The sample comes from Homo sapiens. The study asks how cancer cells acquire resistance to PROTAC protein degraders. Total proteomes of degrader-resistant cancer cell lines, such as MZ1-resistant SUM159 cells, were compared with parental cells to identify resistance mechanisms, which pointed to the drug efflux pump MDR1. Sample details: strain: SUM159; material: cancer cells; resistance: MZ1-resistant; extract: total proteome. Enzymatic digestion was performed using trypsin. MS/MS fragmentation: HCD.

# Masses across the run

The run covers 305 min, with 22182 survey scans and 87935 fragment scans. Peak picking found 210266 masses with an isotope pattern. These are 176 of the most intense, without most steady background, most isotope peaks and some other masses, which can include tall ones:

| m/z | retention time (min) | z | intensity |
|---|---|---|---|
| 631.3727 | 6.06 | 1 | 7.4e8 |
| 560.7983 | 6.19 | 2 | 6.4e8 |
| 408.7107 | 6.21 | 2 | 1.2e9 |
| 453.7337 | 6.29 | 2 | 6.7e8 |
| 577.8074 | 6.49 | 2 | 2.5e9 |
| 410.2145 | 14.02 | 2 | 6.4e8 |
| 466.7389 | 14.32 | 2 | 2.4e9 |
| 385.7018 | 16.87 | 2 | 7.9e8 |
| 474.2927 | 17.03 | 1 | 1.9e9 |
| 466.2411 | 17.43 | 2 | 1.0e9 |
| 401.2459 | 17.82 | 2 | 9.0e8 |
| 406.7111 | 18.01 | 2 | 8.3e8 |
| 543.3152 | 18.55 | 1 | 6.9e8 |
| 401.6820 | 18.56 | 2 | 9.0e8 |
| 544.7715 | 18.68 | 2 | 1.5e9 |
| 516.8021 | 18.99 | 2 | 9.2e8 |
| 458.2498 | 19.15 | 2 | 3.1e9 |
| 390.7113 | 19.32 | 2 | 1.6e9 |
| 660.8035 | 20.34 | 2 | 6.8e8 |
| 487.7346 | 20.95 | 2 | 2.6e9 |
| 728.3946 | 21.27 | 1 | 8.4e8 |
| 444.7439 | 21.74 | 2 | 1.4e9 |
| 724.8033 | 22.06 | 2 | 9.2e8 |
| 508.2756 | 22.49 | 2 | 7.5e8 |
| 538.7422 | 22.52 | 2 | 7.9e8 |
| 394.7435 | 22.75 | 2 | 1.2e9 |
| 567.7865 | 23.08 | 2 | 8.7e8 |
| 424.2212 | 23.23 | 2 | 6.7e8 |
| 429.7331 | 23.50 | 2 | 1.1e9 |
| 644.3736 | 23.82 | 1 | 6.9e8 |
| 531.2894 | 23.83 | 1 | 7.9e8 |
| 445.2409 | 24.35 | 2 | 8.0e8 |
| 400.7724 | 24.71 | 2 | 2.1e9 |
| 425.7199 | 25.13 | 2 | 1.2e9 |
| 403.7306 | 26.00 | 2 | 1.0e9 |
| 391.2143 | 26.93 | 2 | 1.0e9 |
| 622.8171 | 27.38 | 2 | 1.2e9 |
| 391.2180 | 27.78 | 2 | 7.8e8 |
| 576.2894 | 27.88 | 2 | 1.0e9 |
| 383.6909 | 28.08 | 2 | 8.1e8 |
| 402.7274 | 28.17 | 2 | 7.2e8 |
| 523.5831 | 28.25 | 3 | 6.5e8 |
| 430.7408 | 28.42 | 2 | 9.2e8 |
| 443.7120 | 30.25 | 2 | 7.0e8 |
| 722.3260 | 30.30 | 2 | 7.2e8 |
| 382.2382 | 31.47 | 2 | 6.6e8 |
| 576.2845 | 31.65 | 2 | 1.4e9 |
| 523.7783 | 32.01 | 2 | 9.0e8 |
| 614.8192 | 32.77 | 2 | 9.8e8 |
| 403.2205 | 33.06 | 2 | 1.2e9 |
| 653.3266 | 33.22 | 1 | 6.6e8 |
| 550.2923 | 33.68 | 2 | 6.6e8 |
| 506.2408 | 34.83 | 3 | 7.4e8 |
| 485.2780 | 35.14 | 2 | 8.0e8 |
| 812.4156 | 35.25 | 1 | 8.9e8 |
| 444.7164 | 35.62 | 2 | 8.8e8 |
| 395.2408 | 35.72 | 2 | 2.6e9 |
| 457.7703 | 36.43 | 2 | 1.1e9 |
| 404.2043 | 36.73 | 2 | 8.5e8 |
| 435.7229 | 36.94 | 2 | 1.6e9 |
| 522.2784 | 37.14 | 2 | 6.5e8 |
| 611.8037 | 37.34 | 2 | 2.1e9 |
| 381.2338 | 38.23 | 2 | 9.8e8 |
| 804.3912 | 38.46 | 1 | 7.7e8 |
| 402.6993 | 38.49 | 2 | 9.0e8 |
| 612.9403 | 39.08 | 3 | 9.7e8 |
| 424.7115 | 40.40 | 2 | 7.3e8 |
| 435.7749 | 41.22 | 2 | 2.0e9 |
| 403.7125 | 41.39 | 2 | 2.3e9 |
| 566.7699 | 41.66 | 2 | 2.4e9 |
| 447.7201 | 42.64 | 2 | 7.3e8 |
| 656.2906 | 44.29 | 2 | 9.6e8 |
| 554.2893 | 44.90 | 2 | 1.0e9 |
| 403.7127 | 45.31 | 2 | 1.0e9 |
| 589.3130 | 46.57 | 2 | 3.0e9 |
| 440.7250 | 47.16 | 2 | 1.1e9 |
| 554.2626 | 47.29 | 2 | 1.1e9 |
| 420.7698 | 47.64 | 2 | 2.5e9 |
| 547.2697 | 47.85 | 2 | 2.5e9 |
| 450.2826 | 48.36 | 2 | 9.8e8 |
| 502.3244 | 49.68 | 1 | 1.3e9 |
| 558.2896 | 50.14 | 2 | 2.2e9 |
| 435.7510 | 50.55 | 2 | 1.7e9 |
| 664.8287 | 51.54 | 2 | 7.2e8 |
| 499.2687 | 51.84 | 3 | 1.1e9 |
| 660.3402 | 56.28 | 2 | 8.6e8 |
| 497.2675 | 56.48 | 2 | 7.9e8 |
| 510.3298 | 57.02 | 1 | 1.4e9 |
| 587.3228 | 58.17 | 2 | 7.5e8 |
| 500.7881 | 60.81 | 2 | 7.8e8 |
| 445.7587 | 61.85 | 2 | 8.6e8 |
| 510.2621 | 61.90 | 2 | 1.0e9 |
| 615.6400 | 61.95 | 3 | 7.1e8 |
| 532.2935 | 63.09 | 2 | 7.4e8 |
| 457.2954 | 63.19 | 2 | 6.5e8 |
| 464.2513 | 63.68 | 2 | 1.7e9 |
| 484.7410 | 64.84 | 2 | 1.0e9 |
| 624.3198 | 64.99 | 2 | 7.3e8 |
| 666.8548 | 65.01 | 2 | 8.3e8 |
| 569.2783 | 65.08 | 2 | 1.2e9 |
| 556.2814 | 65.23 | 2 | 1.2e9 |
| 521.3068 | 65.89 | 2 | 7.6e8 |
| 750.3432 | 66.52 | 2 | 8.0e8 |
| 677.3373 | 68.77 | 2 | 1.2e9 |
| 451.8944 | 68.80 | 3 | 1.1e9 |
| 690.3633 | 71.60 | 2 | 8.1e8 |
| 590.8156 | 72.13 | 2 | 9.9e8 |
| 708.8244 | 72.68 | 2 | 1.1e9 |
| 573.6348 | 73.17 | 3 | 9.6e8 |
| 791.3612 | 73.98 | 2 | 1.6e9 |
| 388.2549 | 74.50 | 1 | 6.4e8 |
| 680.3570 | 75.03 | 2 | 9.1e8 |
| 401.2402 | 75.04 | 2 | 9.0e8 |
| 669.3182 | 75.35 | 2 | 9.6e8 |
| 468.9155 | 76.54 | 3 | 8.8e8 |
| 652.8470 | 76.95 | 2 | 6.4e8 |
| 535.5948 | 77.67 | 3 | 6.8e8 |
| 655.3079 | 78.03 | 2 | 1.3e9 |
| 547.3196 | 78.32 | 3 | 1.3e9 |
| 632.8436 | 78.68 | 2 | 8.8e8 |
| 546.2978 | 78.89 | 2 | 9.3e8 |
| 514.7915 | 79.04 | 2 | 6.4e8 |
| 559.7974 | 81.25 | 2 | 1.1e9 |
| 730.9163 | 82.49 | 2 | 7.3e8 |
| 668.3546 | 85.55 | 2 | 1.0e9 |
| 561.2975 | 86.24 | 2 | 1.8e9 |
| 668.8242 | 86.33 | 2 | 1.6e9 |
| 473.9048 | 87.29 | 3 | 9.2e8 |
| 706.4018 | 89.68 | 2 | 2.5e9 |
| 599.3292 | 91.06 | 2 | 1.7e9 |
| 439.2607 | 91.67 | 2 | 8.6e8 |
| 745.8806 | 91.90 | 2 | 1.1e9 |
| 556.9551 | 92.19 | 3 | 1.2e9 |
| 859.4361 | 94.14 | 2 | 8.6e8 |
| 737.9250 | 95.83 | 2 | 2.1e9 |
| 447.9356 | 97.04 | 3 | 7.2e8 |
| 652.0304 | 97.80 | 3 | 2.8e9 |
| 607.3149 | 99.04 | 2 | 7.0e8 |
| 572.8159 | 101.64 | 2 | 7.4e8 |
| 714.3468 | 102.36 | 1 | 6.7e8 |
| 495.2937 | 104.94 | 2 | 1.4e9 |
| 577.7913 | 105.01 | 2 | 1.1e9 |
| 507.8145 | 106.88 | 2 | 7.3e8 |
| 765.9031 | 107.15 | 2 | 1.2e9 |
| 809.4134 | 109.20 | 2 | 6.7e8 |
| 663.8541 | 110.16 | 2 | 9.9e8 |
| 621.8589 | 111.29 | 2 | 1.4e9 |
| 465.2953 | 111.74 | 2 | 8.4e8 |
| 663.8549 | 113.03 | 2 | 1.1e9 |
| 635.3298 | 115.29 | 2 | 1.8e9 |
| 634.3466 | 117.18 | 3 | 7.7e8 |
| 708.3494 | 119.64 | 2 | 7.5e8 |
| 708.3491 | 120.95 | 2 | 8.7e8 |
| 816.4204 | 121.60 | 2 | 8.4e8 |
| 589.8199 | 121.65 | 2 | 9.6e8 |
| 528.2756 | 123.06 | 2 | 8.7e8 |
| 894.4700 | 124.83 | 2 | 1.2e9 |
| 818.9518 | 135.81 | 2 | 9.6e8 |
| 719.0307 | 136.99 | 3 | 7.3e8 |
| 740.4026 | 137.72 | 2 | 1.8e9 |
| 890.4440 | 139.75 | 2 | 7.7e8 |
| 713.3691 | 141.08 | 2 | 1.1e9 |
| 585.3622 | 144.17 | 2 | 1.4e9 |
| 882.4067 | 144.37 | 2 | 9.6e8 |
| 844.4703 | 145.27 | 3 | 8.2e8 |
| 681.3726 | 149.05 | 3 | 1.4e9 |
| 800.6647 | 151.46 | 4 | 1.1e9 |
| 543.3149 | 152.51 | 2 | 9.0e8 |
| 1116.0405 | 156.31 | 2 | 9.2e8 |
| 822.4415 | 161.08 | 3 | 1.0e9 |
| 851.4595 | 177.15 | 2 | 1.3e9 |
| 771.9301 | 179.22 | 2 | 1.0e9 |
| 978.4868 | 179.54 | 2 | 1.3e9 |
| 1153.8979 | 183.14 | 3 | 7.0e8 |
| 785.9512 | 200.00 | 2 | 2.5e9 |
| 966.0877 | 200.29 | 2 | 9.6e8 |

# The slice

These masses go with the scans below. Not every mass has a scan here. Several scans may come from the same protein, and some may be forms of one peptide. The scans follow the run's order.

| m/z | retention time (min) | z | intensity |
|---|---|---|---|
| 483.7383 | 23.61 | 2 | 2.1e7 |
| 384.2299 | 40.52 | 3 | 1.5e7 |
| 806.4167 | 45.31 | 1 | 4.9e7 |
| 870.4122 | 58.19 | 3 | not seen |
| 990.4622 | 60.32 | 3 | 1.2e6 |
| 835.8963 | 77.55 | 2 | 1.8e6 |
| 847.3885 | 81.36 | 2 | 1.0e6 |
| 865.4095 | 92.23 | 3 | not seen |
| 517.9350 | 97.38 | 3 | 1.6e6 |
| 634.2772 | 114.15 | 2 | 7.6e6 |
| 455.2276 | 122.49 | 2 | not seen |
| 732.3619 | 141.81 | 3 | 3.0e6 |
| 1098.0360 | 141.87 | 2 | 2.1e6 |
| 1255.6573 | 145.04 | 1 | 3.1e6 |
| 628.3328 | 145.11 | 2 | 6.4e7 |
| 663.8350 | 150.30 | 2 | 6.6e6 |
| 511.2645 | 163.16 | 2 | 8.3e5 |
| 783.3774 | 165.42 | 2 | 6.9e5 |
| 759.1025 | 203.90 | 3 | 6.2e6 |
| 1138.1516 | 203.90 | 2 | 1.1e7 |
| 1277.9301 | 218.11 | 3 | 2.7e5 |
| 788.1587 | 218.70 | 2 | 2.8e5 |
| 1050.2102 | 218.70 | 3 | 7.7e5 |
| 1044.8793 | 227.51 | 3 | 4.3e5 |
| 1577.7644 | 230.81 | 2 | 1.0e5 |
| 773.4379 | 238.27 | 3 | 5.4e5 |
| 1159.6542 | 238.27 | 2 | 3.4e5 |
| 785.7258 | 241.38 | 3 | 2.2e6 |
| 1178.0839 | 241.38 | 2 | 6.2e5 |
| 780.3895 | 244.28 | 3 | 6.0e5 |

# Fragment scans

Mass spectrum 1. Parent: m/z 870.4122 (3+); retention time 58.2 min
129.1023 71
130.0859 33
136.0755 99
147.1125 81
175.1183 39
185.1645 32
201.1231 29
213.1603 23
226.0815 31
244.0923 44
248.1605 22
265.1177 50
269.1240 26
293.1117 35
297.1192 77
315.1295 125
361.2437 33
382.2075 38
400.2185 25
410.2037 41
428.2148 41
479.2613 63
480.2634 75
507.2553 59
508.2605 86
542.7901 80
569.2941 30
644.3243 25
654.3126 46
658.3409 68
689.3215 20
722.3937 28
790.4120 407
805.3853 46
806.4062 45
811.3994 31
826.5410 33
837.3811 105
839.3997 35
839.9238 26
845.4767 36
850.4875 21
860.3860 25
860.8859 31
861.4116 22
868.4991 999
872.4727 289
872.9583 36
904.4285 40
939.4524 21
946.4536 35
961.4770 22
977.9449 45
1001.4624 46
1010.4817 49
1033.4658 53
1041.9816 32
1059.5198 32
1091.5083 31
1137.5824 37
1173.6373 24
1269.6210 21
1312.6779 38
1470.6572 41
Peak assignments: 147.1125 y1 +K | 939.4524 y8 | 1010.4817 y9 +A | 811.3994 y15 2+ | 904.4285 y17 2+ +AD | 977.9449 y18 2+ +M(ox) | 1041.9816 y19 2+ +Q | 1091.5083 y20 2+ +V | 244.0923 b2 +EN | 315.1295 b3 +A | 428.2148 b4 +L | 129.1023 y1-H2O | 130.0859 y1-NH3 | 1033.4658 y19-NH3 2+ | 226.0815 b2-H2O | 297.1192 b3-H2O | 410.2037 b4-H2O | 400.2185 a4
Proposed peptide: ENALVQM(ox)ADGNQAQLAM(ox)SHLNGHK
Confidence: fairly confident

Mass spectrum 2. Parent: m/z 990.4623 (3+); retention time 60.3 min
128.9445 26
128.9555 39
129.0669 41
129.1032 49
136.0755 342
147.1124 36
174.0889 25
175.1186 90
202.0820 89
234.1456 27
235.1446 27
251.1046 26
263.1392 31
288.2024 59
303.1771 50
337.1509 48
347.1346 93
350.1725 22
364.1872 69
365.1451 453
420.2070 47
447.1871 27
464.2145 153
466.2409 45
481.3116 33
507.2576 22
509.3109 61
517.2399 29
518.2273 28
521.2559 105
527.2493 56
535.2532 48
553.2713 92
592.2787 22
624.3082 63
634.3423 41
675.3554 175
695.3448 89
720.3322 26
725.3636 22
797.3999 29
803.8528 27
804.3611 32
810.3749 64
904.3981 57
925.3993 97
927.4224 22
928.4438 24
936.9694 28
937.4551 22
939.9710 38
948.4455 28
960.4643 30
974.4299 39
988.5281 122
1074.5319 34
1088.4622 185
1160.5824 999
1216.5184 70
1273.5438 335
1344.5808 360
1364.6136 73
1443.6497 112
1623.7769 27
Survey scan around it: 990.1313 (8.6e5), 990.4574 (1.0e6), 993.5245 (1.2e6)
Peak assignments: 147.1124 y1 +K | 234.1456 y2 +S | 695.3448 b5 | 937.4551 b7 +QN | 925.3993 b15 2+ | 129.1032 y1-H2O | 927.4224 y16-NH3 2+ | 1216.5184 b20-NH3 2+ | 136.0755 immonium Y
Proposed peptide: QQYFKQNC(cam)SQHESSPDISHFERSK picked at isotope +2
Confidence: tentative

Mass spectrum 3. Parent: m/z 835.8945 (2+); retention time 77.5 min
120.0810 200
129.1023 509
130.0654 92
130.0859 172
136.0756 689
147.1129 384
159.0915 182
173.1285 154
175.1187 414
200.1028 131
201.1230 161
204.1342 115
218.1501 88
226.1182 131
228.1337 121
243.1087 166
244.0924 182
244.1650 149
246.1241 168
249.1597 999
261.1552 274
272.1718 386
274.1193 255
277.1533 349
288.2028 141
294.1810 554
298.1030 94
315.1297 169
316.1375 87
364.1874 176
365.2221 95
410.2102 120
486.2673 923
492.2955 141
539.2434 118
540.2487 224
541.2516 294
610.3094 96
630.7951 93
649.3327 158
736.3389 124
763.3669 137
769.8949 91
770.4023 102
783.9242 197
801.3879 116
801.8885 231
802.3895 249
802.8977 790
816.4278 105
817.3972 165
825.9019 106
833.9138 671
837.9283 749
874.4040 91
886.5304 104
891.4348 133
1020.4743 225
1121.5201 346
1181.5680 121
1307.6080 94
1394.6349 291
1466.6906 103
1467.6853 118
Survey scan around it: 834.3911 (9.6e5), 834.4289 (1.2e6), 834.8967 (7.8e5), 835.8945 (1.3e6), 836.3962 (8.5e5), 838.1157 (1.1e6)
Peak assignments: 147.1129 y1 +K | 204.1342 y2 +G | 261.1552 y3 +G | 486.2673 y5 +PQ | 649.3327 y6 +Y | 763.3669 y7 +N | 891.4348 y8 +Q | 1020.4743 y9 +E | 1121.5201 y10 +T | 1307.6080 y11 +W | 1394.6349 y12 +S | 277.1533 b2 +YI | 364.1874 b3 +S | 129.1023 y1-H2O | 130.0859 y1-NH3 | 874.4040 y8-NH3 | 249.1597 a2 | 243.1087 int. QGG | 136.0756 immonium Y | 159.0915 immonium W
Proposed peptide: YISWTEQNYPQGGK
Confidence: confident

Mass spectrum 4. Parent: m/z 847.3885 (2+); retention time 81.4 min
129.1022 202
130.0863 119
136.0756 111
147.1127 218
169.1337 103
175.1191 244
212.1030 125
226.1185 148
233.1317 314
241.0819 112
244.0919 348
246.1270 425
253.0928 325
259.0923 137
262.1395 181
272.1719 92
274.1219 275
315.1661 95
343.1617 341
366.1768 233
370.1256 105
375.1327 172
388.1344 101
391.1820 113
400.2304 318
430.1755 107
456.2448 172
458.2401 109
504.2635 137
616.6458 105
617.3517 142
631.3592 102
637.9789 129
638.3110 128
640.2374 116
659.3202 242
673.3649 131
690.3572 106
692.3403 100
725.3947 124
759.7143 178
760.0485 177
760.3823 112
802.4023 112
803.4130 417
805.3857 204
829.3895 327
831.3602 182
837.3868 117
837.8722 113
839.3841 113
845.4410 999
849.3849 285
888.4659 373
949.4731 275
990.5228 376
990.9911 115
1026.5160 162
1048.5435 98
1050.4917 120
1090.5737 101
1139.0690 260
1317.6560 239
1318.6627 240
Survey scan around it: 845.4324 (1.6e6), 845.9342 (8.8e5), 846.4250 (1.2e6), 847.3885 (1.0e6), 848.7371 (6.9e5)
Peak assignments: 175.1191 y1 +R | 400.2304 y3 +PQ | 673.3649 y6 +SSV | 802.4023 y7 +E | 949.4731 y8 +F | 1048.5435 y9 +V | 259.0923 b2 +EE | 388.1344 b3 +E | 241.0819 b2-H2O | 370.1256 b3-H2O
Proposed peptide: EEEEEVFESSVPQR
Confidence: fairly confident

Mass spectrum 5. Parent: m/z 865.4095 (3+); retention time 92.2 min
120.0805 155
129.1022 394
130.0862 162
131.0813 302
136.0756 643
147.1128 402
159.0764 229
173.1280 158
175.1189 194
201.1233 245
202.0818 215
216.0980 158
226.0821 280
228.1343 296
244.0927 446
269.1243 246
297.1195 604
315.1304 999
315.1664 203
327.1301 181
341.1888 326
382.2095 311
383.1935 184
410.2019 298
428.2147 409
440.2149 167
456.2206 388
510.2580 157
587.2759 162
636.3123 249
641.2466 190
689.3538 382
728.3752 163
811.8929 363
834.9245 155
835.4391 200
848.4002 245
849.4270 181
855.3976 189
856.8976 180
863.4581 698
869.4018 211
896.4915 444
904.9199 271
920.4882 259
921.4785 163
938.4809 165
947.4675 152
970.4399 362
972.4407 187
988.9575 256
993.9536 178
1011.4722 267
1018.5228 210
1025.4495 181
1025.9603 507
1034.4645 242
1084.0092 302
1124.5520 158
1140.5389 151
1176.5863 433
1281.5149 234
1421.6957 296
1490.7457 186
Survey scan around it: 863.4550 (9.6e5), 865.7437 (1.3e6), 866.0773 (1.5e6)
Compared with scan 1, the neutral mass is about 15.01 Da lighter. Recurring here: scan 1's b2, b3, b4 and y1. Shifted by that mass, divided by the ion's charge: that scan's y18 2+ to 970.4399, y19 2+ to 1034.4645, y20 2+ to 1084.0092.
Peak assignments: 147.1128 y1 +K | 341.1888 y3 +GH | 456.2206 y4 +N(deam) | 1011.4722 y9 | 1124.5520 y10 +L | 811.8929 y15 2+ | 869.4018 y16 2+ +D | 904.9199 y17 2+ +A | 970.4399 y18 2+ +M | 1034.4645 y19 2+ +Q | 1084.0092 y20 2+ +V | 1140.5389 y21 2+ +L | 244.0927 b2 +EN | 315.1304 b3 +A | 428.2147 b4 +L | 972.4407 b9 | 129.1022 y1-H2O | 130.0862 y1-NH3 | 947.4675 y9-CH4SO | 1025.9603 y19-NH3 2+ | 226.0821 b2-H2O | 297.1195 b3-H2O | 410.2019 b4-H2O | 510.2580 b5-NH3 | 216.0980 a2 | 228.1343 int. VQ
Proposed peptide: ENALVQMADGNQAQLAM(ox)SHLN(deam)GHK
Confidence: confident

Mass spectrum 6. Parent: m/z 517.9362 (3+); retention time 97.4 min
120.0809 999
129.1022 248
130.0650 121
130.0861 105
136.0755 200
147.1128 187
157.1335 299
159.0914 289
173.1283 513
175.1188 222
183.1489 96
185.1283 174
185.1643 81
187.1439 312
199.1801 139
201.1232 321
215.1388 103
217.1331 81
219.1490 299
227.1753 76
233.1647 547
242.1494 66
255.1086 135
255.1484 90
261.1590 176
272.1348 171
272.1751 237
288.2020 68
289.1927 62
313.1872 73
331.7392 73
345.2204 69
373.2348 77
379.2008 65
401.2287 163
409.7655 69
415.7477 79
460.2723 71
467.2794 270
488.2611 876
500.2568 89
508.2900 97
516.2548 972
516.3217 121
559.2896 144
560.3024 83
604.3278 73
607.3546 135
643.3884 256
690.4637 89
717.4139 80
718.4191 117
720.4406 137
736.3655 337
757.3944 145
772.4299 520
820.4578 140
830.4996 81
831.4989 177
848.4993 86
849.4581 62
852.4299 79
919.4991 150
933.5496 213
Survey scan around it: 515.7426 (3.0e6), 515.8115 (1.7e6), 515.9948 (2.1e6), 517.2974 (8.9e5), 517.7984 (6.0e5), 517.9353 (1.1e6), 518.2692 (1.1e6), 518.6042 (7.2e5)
Peak assignments: 147.1128 y1 +K | 607.3546 y5 | 559.2896 y9 2+ | 129.1022 y1-H2O | 130.0861 y1-NH3 | 219.1490 a2 | 120.0809 immonium F
Proposed peptide: FVSTPFHEIM(ox)SLK
Confidence: fairly confident
Likely co-fragmented peptide: ALQIVYGIR (2+, m/z 516.81): 175.1188 y1 | 185.1283 b2 | 288.2020 y2 | 313.1872 b3 | 508.2900 y4 | 720.4406 y6 | 848.4993 y7

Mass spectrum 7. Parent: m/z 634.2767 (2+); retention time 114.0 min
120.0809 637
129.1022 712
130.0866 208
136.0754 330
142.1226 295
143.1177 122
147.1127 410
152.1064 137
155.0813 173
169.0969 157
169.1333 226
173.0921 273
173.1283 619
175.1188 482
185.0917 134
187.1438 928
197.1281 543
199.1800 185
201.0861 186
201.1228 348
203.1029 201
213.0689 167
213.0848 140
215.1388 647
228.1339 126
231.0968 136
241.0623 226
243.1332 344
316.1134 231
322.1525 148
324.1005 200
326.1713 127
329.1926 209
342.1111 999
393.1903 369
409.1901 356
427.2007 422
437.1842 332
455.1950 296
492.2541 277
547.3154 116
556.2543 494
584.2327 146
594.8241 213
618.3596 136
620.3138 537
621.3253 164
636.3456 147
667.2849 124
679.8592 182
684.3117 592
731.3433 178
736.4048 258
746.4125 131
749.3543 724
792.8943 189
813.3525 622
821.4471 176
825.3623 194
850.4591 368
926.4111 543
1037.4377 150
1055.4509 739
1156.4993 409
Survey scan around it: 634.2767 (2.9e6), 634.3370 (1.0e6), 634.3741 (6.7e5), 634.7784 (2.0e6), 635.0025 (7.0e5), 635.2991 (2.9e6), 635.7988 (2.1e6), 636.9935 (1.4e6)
Peak assignments: 175.1188 y1 +R | 322.1525 y2 +M(ox) | 393.1903 y3 +A | 556.2543 y4 +Y | 684.3117 y5 +Q | 813.3525 y6 +E | 241.0623 b2 +C(pyrocam)P | 342.1111 b3 +T | 455.1950 b4 +L | 584.2327 b5 +E | 329.1926 y3-CH4SO | 492.2541 y4-CH4SO | 620.3138 y5-CH4SO | 667.2849 y5-NH3 | 749.3543 y6-CH4SO | 324.1005 b3-H2O | 437.1842 b4-H2O | 213.0689 a2 | 427.2007 a4 | 136.0754 immonium Y
Proposed peptide: C(pyrocam)PTLEQYAM(ox)R
Confidence: leaning

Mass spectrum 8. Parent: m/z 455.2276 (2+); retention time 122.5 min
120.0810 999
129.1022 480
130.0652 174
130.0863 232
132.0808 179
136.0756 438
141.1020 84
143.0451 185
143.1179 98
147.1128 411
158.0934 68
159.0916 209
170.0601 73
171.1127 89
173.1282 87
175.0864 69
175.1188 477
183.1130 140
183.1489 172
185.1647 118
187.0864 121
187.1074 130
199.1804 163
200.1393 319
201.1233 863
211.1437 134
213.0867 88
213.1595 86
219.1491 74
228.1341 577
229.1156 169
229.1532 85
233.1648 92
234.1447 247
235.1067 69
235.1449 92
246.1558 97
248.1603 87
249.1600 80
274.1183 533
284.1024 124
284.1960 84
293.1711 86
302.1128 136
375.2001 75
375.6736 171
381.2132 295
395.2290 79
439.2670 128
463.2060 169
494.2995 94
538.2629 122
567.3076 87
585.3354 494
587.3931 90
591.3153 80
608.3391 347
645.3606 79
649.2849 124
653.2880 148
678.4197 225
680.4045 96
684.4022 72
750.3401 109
Peak assignments: 147.1128 y1 +K | 234.1447 y2 +S | 381.2132 y3 +F | 494.2995 y4 +I | 608.3391 y5 +N | 302.1128 b2 +DW | 129.1022 y1-H2O | 130.0863 y1-NH3 | 591.3153 y5-NH3 | 284.1024 b2-H2O | 274.1183 a2 | 375.2001 int. NIF | 120.0810 immonium F | 159.0916 immonium W
Proposed peptide: DWNIFSK
Confidence: fairly confident
Alternatives: DWQVFSK, doubtful

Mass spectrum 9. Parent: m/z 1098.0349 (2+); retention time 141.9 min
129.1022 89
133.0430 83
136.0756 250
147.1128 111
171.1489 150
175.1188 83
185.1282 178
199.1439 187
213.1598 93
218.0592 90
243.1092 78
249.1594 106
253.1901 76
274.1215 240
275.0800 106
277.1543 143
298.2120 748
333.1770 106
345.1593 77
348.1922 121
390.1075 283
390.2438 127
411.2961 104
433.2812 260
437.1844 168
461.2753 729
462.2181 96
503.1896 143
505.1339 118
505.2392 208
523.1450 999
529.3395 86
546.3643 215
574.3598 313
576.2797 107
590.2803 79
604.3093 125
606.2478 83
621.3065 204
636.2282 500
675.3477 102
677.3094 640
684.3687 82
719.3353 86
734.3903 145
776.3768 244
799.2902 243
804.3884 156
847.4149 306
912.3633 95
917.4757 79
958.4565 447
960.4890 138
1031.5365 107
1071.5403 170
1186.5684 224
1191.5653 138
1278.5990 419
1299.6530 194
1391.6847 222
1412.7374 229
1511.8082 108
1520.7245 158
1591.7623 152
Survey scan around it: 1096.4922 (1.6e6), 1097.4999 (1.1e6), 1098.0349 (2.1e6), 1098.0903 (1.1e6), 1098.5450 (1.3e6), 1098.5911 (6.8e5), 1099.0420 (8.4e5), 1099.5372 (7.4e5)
Peak assignments: 147.1128 y1 +K | 333.1770 y3 +AD | 462.2181 y4 +E | 590.2803 y5 +Q | 677.3094 y6 +S | 776.3768 y7 +V | 847.4149 y8 +A | 1031.5365 y10 +AL | 1191.5653 y11 +C(cam) | 1278.5990 y12 +S | 1391.6847 y13 +I | 1520.7245 y14 +E | 1591.7623 y15 +A | 199.1439 b2 +VV | 604.3093 b7 | 675.3477 b8 +A | 804.3884 b9 +E | 917.4757 b10 +I | 129.1022 y1-H2O | 171.1489 a2 | 243.1092 int. GGGA | 345.1593 int. C(cam)AL | 133.0430 immonium C(cam) | 136.0756 immonium Y
Proposed peptide: VVYGGGAAEISC(cam)ALAVSQEADK
Confidence: confident
Likely co-fragmented peptide: LVGQGASAVLLDLPNSGGEAQAK (2+, m/z 1098.09): 213.1598 b2 | 684.3687 b8 | 958.4565 y10 | 1071.5403 y11 | 1186.5684 y12 | 1299.6530 y13 | 1412.7374 y14 | 1511.8082 y15

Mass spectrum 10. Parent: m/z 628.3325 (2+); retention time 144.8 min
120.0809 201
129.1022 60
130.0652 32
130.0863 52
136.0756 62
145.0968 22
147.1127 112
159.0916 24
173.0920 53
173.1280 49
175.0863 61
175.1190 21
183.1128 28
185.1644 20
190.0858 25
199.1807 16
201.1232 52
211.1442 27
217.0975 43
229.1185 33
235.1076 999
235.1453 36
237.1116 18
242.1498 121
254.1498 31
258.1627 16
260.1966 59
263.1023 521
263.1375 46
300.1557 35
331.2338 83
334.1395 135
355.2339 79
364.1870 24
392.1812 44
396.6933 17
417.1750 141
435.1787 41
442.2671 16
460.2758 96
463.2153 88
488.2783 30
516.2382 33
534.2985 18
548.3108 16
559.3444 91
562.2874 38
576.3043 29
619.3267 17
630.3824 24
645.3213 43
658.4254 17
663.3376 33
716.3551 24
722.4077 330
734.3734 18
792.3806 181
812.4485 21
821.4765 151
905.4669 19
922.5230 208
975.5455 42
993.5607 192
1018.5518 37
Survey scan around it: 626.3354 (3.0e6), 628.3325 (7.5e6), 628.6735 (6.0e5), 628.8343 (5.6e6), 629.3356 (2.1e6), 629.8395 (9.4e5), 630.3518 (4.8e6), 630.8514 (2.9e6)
Peak assignments: 147.1127 y1 +K | 260.1966 y2 +I | 331.2338 y3 +A | 460.2758 y4 +E | 559.3444 y5 +V | 722.4077 y6 +Y | 821.4765 y7 +V | 922.5230 y8 +T | 993.5607 y9 +A | 263.1023 b2 +DF | 334.1395 b3 +A | 129.1022 y1-H2O | 130.0863 y1-NH3 | 442.2671 y4-H2O | 975.5455 y9-H2O | 488.2783 y9-H2O 2+ | 417.1750 b4-H2O | 235.1076 a2 | 619.3267 precursor-H2O 2+ | 145.0968 int. AT-CO | 173.0920 int. AT | 173.1280 int. TV-CO | 183.1128 int. TV-H2O | 201.1232 int. TV | 229.1185 int. VE | 235.1453 int. VY-CO | 263.1375 int. VY | 300.1557 int. VEA | 364.1870 int. TVY | 392.1812 int. YVE | 463.2153 int. YVEA | 120.0809 immonium F | 136.0756 immonium Y
Proposed peptide: DFATVYVEAIK
Confidence: confident

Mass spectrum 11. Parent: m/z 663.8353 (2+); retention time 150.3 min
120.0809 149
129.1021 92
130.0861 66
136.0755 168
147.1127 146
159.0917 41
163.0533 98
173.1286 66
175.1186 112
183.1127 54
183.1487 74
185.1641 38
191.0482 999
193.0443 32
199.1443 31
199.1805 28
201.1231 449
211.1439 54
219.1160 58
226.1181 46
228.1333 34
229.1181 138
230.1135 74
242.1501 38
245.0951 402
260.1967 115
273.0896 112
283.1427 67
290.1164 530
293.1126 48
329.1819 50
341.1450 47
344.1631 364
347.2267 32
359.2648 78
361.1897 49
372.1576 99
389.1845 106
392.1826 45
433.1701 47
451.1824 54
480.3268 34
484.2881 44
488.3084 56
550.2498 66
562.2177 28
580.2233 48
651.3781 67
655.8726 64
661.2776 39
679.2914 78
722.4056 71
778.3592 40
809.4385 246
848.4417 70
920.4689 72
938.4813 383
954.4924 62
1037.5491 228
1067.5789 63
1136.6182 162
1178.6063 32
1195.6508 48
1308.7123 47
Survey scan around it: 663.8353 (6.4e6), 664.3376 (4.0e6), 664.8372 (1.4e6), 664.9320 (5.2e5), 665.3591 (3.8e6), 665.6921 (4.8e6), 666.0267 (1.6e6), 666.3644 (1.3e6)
Peak assignments: 147.1127 y1 +K | 260.1967 y2 +I | 359.2648 y3 +V | 488.3084 y4 +E | 722.4056 y6 +AY | 809.4385 y7 +S | 938.4813 y8 +E | 1037.5491 y9 +V | 1136.6182 y10 +V | 191.0482 b1 +(carb)-M(ox) | 290.1164 b2 +V | 389.1845 b3 +V | 129.1021 y1-H2O | 130.0861 y1-NH3 | 920.4689 y8-H2O | 226.1181 b2-CH4SO | 163.0533 a1 | 361.1897 a3 | 199.1443 int. VV | 201.1231 int. VE-CO | 229.1181 int. VE | 293.1126 int. YE | 392.1826 int. YEV | 451.1824 int. ESAY | 136.0755 immonium Y
Proposed peptide: (carb)-M(ox)VVESAYEVIK
Confidence: fairly confident

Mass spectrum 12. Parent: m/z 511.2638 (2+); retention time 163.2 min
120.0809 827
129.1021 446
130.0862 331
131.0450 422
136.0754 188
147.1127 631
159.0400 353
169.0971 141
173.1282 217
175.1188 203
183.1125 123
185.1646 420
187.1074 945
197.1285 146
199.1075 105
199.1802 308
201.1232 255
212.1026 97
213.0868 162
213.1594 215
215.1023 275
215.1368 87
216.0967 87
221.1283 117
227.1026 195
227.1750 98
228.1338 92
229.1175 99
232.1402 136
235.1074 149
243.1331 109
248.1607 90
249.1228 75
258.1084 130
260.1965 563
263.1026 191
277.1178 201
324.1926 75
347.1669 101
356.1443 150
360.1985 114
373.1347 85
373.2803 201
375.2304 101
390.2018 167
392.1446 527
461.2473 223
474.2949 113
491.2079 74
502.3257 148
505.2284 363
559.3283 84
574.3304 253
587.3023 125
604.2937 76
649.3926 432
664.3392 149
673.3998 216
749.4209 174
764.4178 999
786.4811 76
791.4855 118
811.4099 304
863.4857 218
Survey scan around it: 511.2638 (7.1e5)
Peak assignments: 147.1127 y1 +K | 260.1965 y2 +I | 373.2803 y3 +L | 502.3257 y4 +E | 649.3926 y5 +F | 764.4178 y6 +D | 863.4857 y7 +V | 159.0400 b1 +(carb)-D | 258.1084 b2 +V | 373.1347 b3 +D | 129.1021 y1-H2O | 130.0862 y1-NH3 | 131.0450 a1 | 390.2018 int. FEL | 392.1446 int. DFE | 505.2284 int. DFEL | 120.0809 immonium F
Proposed peptide: (carb)-DVDFELIK
Confidence: fairly confident

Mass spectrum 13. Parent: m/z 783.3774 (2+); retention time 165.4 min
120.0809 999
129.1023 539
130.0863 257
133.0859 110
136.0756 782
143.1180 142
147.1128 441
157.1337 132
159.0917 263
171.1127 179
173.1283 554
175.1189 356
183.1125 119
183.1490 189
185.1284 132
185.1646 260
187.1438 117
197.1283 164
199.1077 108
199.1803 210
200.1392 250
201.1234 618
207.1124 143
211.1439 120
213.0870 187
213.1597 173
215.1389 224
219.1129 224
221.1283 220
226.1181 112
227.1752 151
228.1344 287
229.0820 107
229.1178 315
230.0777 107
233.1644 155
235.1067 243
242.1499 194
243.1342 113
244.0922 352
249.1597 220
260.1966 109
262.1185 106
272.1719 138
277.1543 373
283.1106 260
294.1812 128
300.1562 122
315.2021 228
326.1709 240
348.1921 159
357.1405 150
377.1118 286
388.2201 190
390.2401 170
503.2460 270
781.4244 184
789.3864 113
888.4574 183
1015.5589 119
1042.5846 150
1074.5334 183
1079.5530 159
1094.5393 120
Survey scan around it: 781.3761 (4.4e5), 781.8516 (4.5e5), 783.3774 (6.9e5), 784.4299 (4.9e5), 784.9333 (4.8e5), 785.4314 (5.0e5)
Peak assignments: 175.1189 y1 +R | 272.1719 y2 +P | 789.3864 y6 | 888.4574 y7 +V | 1074.5334 y8 +W | 230.0777 b2 +DN | 377.1118 b3 +M(ox) | 159.0917 immonium W
Proposed peptide: DNM(ox)LWVEWTTPR picked at isotope +2
Confidence: leaning

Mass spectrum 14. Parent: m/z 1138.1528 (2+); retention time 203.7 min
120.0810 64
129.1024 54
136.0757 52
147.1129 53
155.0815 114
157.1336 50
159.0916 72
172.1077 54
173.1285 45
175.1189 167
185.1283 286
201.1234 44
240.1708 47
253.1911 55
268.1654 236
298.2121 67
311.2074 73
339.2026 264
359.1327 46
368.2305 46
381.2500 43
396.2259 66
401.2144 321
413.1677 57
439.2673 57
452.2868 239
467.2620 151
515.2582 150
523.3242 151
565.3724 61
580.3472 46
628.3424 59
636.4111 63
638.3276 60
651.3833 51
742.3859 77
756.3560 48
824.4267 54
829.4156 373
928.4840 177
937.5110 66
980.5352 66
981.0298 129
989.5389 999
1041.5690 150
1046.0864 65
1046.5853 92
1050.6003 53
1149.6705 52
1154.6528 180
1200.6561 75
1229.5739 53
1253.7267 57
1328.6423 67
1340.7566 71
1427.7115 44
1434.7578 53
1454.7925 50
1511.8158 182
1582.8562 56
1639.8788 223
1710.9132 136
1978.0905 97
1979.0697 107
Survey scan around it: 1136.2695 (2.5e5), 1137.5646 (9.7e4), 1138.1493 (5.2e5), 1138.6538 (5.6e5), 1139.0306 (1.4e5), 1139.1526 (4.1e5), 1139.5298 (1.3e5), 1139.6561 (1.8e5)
Peak assignments: 175.1189 y1 +R | 401.2144 y3 +PE | 515.2582 y4 +N | 628.3424 y5 +L | 742.3859 y6 +N | 829.4156 y7 +S | 928.4840 y8 +V | 1041.5690 y9 +L | 1154.6528 y10 +L | 1253.7267 y11 +V | 1340.7566 y12 +S | 1454.7925 y13 +N | 1511.8158 y14 +G | 1582.8562 y15 +A | 1639.8788 y16 +G | 1710.9132 y17 +A | 989.5389 y20 2+ +PGL | 1046.0864 y21 2+ +I | 185.1283 b2 +IA | 298.2121 b3 +I | 452.2868 b5 +PG | 565.3724 b6 +L | 636.4111 b7 +A | 980.5352 y20-H2O 2+ | 981.0298 y20-NH3 2+ | 157.1336 a2 | 155.0815 int. PG | 268.1654 int. IPG | 339.2026 int. AIPG | 381.2500 int. IPGL | 396.2259 int. PGLAG | 467.2620 int. PGLAGA | 1046.5853 y21 2+ isotope
Proposed peptide: IAIPGLAGAGNSVLLVSNLNPER
Confidence: fairly confident

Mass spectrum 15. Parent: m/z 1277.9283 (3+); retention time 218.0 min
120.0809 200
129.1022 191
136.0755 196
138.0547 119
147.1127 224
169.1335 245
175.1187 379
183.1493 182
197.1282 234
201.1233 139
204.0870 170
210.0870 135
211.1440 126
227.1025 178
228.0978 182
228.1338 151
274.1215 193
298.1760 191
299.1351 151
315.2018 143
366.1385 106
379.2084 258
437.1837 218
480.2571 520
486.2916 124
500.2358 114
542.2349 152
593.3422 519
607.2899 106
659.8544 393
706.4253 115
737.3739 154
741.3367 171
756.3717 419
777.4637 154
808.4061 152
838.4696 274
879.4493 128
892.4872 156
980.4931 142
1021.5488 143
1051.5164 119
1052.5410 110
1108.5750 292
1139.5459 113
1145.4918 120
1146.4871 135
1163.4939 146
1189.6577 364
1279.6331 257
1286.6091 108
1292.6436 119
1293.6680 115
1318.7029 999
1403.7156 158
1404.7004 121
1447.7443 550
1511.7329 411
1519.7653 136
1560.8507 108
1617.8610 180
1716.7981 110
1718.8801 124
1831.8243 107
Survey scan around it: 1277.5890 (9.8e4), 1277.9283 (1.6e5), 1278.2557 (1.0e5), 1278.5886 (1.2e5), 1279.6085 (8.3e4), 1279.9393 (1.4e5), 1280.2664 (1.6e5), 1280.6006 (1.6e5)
Peak assignments: 175.1187 y1 +R | 379.2084 y3 +GF | 480.2571 y4 +T | 593.3422 y5 +I | 706.4253 y6 +I | 777.4637 y7 +A | 892.4872 y8 +D | 1108.5750 y10 +SE | 1318.7029 y12 +PL | 659.8544 y12 2+ | 1447.7443 y13 +E | 1560.8507 y14 +I | 1617.8610 y15 +G | 1718.8801 y16 +T | 1163.4939 b11 | 500.2358 b5-H2O | 1145.4918 b11-H2O | 1146.4871 b11-NH3 | 183.1493 int. PL-CO | 201.1233 int. SI | 211.1440 int. PL | 227.1025 int. EP | 298.1760 int. PLS | 120.0809 immonium F
Proposed peptide: TSESITSNEDVSPDVC(cam)DEFTGIEPLSEDAIITGFR picked at isotope +1
Confidence: fairly confident

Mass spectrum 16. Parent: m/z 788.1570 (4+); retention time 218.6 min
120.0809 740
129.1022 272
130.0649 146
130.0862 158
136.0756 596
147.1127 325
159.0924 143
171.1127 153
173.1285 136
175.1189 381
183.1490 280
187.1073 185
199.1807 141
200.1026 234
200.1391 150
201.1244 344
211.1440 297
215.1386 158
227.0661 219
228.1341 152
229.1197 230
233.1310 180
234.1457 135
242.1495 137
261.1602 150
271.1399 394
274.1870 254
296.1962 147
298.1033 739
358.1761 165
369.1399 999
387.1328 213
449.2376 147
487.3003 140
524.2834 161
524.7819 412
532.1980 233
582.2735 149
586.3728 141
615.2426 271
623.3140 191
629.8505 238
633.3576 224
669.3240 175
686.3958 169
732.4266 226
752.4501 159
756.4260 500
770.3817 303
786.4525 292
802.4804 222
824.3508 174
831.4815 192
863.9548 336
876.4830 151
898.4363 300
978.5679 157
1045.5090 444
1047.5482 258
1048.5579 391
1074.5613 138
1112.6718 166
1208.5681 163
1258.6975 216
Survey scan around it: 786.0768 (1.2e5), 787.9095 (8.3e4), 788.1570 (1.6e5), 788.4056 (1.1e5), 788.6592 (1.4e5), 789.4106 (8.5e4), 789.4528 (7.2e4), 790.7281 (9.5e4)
Peak assignments: 147.1127 y1 +K | 449.2376 y4 +SSQ | 633.3576 y6 +AL | 732.4266 y7 +V | 1112.6718 y11 | 863.9548 y16 2+ | 171.1127 b2 +VA | 824.3508 b7 | 129.1022 y1-H2O | 130.0862 y1-NH3 | 136.0756 immonium Y
Proposed peptide: VAM(ox)N(deam)VYELSSAAGLPC(cam)EIDPALVVALSSQK
Confidence: tentative
Alternatives: VAM(ox)NVYELSSAAGLPC(cam)EIDPALVVALSSQK picked at isotope +1, tentative

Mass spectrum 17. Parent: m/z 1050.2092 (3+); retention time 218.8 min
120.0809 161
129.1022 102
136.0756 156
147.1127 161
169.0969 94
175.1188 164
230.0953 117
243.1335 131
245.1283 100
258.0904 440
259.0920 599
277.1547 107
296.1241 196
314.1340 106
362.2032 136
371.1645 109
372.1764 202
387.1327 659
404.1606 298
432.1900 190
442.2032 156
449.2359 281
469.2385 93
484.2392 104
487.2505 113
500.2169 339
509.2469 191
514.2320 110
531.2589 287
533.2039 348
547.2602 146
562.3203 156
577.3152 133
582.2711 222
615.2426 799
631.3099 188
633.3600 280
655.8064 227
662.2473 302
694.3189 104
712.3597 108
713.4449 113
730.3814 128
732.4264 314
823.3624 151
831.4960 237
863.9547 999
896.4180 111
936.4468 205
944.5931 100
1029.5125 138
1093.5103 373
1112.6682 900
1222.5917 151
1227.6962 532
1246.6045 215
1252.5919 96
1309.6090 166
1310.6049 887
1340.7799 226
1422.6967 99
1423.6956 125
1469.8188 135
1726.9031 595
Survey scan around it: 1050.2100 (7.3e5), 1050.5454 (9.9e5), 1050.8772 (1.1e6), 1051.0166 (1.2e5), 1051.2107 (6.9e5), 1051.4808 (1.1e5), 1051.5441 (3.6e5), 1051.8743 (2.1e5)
Peak assignments: 147.1127 y1 +K | 362.2032 y3 +SQ | 449.2359 y4 +S | 562.3203 y5 +L | 633.3600 y6 +A | 732.4264 y7 +V | 831.4960 y8 +V | 1112.6682 y11 +PAL | 1227.6962 y12 +D | 1340.7799 y13 +I | 1469.8188 y14 +E | 1726.9031 y16 +PC(cam) | 863.9547 y16 2+ | 432.1900 b4 | 531.2589 b5 +V | 694.3189 b6 +Y | 823.3624 b7 +E | 936.4468 b8 +L | 1252.5919 b12 | 1309.6090 b13 +G | 1422.6967 b14 +L | 129.1022 y1-H2O | 514.2320 b5-NH3 | 169.0969 int. PA | 230.0953 int. PC(cam)-CO | 243.1335 int. EL | 258.0904 int. PC(cam) | 387.1327 int. PC(cam)E | 500.2169 int. LPC(cam)E | 615.2426 int. PC(cam)EID | 136.0756 immonium Y | 1423.6956 b14 isotope
Proposed peptide: VAM(ox)NVYELSSAAGLPC(cam)EIDPALVVALSSQK
Confidence: fairly confident

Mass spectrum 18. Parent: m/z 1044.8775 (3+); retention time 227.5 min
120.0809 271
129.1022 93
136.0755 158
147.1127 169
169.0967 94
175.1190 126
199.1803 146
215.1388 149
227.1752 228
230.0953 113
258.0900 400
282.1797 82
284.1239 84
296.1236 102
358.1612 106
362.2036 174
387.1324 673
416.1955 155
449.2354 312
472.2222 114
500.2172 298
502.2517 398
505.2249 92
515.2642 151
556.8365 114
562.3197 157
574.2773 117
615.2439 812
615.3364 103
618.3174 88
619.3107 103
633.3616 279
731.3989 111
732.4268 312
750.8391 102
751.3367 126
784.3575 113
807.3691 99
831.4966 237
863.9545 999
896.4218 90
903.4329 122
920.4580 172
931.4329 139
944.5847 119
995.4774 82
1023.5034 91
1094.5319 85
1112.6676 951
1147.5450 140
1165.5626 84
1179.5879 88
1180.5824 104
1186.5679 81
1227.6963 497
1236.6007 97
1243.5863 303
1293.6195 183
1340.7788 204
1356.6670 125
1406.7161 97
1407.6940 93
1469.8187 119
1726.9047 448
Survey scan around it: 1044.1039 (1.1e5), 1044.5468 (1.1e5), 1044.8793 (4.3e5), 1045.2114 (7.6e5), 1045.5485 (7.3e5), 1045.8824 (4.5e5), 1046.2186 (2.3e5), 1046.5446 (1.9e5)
Against scan 17, the neutral mass is about 16.00 Da lighter. Shared peaks include scan 17's y7, y8, y11, y12, y13, y14, y16 and y16 2+. Shifted by that mass: that scan's b4 to 416.1955, b5 to 515.2642, b7 to 807.3691, b8 to 920.4580, b12 to 1236.6007.
Peak assignments: 147.1127 y1 +K | 362.2036 y3 +SQ | 449.2354 y4 +S | 562.3197 y5 +L | 633.3616 y6 +A | 732.4268 y7 +V | 831.4966 y8 +V | 944.5847 y9 +L | 1112.6676 y11 +PA | 556.8365 y11 2+ | 1227.6963 y12 +D | 1340.7788 y13 +I | 1469.8187 y14 +E | 1726.9047 y16 +PC(cam) | 863.9545 y16 2+ | 416.1955 b4 | 515.2642 b5 +V | 807.3691 b7 +YE | 920.4580 b8 +L | 1094.5319 b10 +SS | 1165.5626 b11 +A | 1236.6007 b12 +A | 1293.6195 b13 +G | 1406.7161 b14 +L | 129.1022 y1-H2O | 903.4329 b8-NH3 | 1147.5450 b11-H2O | 169.0967 int. PA | 230.0953 int. PC(cam)-CO | 258.0900 int. PC(cam) | 282.1797 int. PAL | 284.1239 int. DPA | 358.1612 int. EID | 387.1324 int. PC(cam)E | 500.2172 int. LPC(cam)E | 615.2439 int. PC(cam)EID | 136.0755 immonium Y
Proposed peptide: VAMNVYELSSAAGLPC(cam)EIDPALVVALSSQK
Confidence: confident

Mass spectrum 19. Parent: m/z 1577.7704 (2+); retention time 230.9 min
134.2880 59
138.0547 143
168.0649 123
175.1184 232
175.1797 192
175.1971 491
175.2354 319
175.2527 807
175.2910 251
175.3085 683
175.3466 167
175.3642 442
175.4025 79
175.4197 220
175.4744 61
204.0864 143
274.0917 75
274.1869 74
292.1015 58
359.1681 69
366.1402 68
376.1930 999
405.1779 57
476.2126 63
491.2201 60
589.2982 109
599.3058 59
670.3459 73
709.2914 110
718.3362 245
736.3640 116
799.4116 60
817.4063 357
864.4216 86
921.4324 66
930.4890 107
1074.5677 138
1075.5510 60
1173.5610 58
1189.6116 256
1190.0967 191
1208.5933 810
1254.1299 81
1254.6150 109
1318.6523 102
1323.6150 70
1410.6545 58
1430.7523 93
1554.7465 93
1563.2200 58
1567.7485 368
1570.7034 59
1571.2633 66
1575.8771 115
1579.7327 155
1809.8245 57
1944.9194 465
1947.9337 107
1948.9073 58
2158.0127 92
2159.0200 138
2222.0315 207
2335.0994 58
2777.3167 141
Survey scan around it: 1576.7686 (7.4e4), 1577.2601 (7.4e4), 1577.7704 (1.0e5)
Peak assignments: 175.1184 y1 +R | 274.1869 y2 +V | 736.3640 y6 | 864.4216 y7 +Q | 1074.5677 y9 +PI | 1809.8245 y16 | 2222.0315 y20 | 2335.0994 y21 +I | 405.1779 b4 | 476.2126 b5 +A | 589.2982 b6 +L | 718.3362 b7 +E | 817.4063 b8 +V | 930.4890 b9 +I | 2158.0127 y20-CH4SO | 1208.5933 y22-H2O 2+ | 1567.7485 precursor-NH3 2+ | 2159.0200 y20-CH4SO isotope
Proposed peptide: AFADALEVIPMALSENSGM(ox)NPIQTMTEVR picked at isotope +3
Confidence: leaning
Alternatives: AFADALEVIPM(ox)ALSENSGMNPIQTMTEVR picked at isotope +3, doubtful

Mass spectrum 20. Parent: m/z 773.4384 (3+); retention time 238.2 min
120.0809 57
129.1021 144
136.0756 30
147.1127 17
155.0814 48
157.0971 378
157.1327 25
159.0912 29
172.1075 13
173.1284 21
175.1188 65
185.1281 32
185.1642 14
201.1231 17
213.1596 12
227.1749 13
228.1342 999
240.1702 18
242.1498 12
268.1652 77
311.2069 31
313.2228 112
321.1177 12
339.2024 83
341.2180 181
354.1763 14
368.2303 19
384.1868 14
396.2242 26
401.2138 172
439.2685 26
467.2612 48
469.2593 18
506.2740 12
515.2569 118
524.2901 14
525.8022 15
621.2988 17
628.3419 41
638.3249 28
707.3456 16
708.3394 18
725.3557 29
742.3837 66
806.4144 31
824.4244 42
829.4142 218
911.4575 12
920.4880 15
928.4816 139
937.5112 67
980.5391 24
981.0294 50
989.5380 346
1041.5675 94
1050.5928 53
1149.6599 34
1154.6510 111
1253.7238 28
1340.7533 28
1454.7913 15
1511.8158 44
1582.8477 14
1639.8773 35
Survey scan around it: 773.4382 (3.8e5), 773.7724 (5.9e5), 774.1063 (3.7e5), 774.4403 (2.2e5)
Against scan 14, the neutral mass is about 43.00 Da heavier. Recurring here: scan 14's y10, y11, y12, y13, y14, y15, y16 and y20 2+. Moved by the same mass: scan 14's b2 to 228.1342, b3 to 341.2180.
Peak assignments: 175.1188 y1 +R | 401.2138 y3 +PE | 515.2569 y4 +N | 628.3419 y5 +L | 742.3837 y6 +N | 829.4142 y7 +S | 928.4816 y8 +V | 1041.5675 y9 +L | 1154.6510 y10 +L | 1253.7238 y11 +V | 1340.7533 y12 +S | 1454.7913 y13 +N | 1511.8158 y14 +G | 1582.8477 y15 +A | 1639.8773 y16 +G | 989.5380 y20 2+ | 157.0971 b1 +(carb)-I | 228.1342 b2 +A | 341.2180 b3 +I | 384.1868 y3-NH3 | 725.3557 y6-NH3 | 911.4575 y8-NH3 | 980.5391 y20-H2O 2+ | 981.0294 y20-NH3 2+ | 129.1021 a1 | 313.2228 a3 | 155.0814 int. PG | 157.1327 int. AI-CO | 185.1281 int. AI | 185.1642 int. VL-CO | 213.1596 int. VL | 227.1749 int. LL | 242.1498 int. GLA | 268.1652 int. IPG | 339.2024 int. AIPG | 396.2242 int. PGLAG | 467.2612 int. PGLAGA
Proposed peptide: (carb)-IAIPGLAGAGNSVLLVSNLNPER
Confidence: fairly confident

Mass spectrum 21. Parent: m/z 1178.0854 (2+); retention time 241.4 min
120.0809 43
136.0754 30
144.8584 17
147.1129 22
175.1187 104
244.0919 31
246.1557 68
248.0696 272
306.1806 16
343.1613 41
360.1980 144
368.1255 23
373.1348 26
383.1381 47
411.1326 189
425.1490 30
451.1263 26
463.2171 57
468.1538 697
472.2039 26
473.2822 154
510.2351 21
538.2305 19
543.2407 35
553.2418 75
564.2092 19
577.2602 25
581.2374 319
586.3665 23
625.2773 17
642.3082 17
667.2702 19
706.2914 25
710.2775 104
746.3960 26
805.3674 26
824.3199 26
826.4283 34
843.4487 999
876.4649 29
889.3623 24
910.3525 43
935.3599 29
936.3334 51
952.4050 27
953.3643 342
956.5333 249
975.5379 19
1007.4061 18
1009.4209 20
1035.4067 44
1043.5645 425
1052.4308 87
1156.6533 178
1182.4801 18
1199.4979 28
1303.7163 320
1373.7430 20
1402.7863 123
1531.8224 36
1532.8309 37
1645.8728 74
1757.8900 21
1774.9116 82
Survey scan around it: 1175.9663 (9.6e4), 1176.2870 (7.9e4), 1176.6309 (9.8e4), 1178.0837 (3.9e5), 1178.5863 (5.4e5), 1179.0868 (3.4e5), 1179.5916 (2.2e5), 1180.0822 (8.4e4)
Peak assignments: 175.1187 y1 +R | 246.1557 y2 +A | 360.1980 y3 +N | 473.2822 y4 +L | 586.3665 y5 +I | 746.3960 y6 +C(cam) | 843.4487 y7 +P | 956.5333 y8 +L | 1043.5645 y9 +S | 1156.6533 y10 +L | 1303.7163 y11 +F | 1402.7863 y12 +V | 1531.8224 y13 +E | 1645.8728 y14 +N | 1774.9116 y15 +E | 248.0696 b2 +(carb)-GM(ox) | 411.1326 b3 +Y | 468.1538 b4 +G | 581.2374 b5 +I | 710.2775 b6 +E | 824.3199 b7 +N | 953.3643 b8 +E | 1052.4308 b9 +V | 1199.4979 b10 +F | 826.4283 y7-NH3 | 1757.8900 y15-NH3 | 889.3623 b8-CH4SO | 935.3599 b8-H2O | 936.3334 b8-NH3 | 1035.4067 b9-NH3 | 1182.4801 b10-NH3 | 383.1381 a3 | 553.2418 a5 | 244.0919 int. EN | 343.1613 int. NEV | 368.1255 int. M(ox)YG | 373.1348 int. ENE | 463.2171 int. YGIE | 472.2039 int. ENEV | 120.0809 immonium F | 136.0754 immonium Y | 1532.8309 y13 isotope
Proposed peptide: (carb)-GM(ox)YGIENEVFLSLPC(cam)ILNAR
Confidence: fairly confident

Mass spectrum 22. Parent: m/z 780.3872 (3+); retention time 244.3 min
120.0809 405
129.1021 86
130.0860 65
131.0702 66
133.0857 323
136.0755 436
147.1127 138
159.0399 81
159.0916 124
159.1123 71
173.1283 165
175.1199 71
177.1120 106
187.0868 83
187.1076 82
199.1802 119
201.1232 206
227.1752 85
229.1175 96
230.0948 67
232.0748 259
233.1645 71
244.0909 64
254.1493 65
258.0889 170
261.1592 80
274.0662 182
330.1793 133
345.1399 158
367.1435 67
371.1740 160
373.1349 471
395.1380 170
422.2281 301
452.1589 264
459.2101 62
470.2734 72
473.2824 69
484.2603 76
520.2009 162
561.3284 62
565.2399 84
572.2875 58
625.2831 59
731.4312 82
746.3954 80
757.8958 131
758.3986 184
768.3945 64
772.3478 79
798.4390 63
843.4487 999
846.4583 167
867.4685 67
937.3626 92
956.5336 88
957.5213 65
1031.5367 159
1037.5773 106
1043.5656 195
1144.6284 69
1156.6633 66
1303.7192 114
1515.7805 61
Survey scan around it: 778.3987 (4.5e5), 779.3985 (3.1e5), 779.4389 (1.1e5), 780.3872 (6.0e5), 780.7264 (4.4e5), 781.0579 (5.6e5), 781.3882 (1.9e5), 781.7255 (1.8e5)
Compared with scan 21, this peptide measures about 16.02 Da lighter. Recurring here: that scan's y1, y4, y6, y7, y8, y9 and y11. Moved by the same mass: scan 21's b8 to 937.3626.
Peak assignments: 175.1199 y1 +R | 473.2824 y4 +LNA | 746.3954 y6 +C(cam)I | 843.4487 y7 +P | 422.2281 y7 2+ | 956.5336 y8 +L | 1043.5656 y9 +S | 1303.7192 y11 +FL | 232.0748 b2 +(carb)-GM | 395.1380 b3 +Y | 452.1589 b4 +G | 565.2399 b5 +I | 937.3626 b8 +ENE | 367.1435 a3 | 173.1283 int. LS-CO | 199.1802 int. IL-CO | 201.1232 int. LS | 227.1752 int. IL | 229.1175 int. EV | 230.0948 int. PC(cam)-CO | 233.1645 int. FL-CO | 244.0909 int. EN | 258.0889 int. PC(cam) | 261.1592 int. FL | 371.1740 int. LPC(cam) | 373.1349 int. ENE | 484.2603 int. LPC(cam)I | 120.0809 immonium F | 136.0755 immonium Y
Proposed peptide: (carb)-GMYGIENEVFLSLPC(cam)ILNAR
Confidence: fairly confident

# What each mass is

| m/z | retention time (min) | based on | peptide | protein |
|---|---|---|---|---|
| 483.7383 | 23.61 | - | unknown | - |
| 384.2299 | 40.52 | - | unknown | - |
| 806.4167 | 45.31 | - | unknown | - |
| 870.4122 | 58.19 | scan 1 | ENALVQM(ox)ADGNQAQLAM(ox)SHLNGHK | PTBP1 |
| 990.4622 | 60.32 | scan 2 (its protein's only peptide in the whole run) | QQYFKQNC(cam)SQHESSPDISHFERSK picked at isotope +2 (uncertain) | IL6ST, if the peptide is right (rests on one peptide) |
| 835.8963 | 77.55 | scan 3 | YISWTEQNYPQGGK | BUB1B |
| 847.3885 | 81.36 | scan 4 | EEEEEVFESSVPQR | BUB1B |
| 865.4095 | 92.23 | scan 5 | ENALVQMADGNQAQLAM(ox)SHLN(deam)GHK | PTBP1 |
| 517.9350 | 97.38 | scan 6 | FVSTPFHEIM(ox)SLK | BUB1B |
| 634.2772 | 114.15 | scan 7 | C(pyrocam)PTLEQYAM(ox)R (uncertain) | CCT5, if the peptide is right |
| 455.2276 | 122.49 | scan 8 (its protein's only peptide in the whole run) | DWNIFSK | CSF1 (rests on one peptide) |
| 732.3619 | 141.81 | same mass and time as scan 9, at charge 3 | VVYGGGAAEISC(cam)ALAVSQEADK | CCT5 |
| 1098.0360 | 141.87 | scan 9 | VVYGGGAAEISC(cam)ALAVSQEADK | CCT5 |
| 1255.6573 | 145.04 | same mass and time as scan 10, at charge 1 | DFATVYVEAIK | APOA1 of Bos taurus, a contaminant |
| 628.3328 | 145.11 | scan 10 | DFATVYVEAIK | APOA1 of Bos taurus, a contaminant |
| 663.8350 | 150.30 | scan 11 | (carb)-M(ox)VVESAYEVIK | LDHB |
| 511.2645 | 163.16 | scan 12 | (carb)-DVDFELIK | CCT5 |
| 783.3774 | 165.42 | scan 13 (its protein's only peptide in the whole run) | DNM(ox)LWVEWTTPR picked at isotope +2 (uncertain) | IL6ST, if the peptide is right (rests on one peptide) |
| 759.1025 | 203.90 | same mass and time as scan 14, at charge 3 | IAIPGLAGAGNSVLLVSNLNPER | PTBP1 |
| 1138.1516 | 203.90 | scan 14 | IAIPGLAGAGNSVLLVSNLNPER | PTBP1 |
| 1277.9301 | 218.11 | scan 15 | TSESITSNEDVSPDVC(cam)DEFTGIEPLSEDAIITGFR picked at isotope +1 | BUB1B |
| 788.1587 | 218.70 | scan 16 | VAM(ox)N(deam)VYELSSAAGLPC(cam)EIDPALVVALSSQK (uncertain) | NCKAP1 |
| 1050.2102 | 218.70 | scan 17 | VAM(ox)NVYELSSAAGLPC(cam)EIDPALVVALSSQK | NCKAP1 |
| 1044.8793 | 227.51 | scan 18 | VAMNVYELSSAAGLPC(cam)EIDPALVVALSSQK | NCKAP1 |
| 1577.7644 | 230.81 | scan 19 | AFADALEVIPMALSENSGM(ox)NPIQTMTEVR picked at isotope +3 (site uncertain) | CCT5 |
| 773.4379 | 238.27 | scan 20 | (carb)-IAIPGLAGAGNSVLLVSNLNPER | PTBP1 |
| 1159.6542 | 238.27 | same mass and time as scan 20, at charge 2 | (carb)-IAIPGLAGAGNSVLLVSNLNPER | PTBP1 |
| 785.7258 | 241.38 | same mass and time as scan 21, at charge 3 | (carb)-GM(ox)YGIENEVFLSLPC(cam)ILNAR | LDHB |
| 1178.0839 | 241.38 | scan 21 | (carb)-GM(ox)YGIENEVFLSLPC(cam)ILNAR | LDHB |
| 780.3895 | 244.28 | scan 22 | (carb)-GMYGIENEVFLSLPC(cam)ILNAR | LDHB |

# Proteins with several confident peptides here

- Scans 1, 5, 14 and 20: 2 peptides of Polypyrimidine tract-binding protein 1 (PTBP1, P26599). These scans cover residues 352-374 and 401-424 of its 557 residues.
- Scans 3, 4, 6 and 15: 4 peptides of Mitotic checkpoint serine/threonine-protein kinase BUB1 beta (BUB1B, O60566). These scans cover residues 81-94, 211-224, 563-597 and 617-629 of its 1050 residues.
- Scans 9, 12 and 19: 3 peptides of T-complex protein 1 subunit epsilon (CCT5, P48643). These scans cover residues 203-210, 418-439 and 450-478 of its 541 residues. Scan 7 may belong here too.
- Scans 11, 21 and 22: 2 peptides of L-lactate dehydrogenase B chain (LDHB, P07195). These scans cover residues 234-244 and 280-299 of its 334 residues.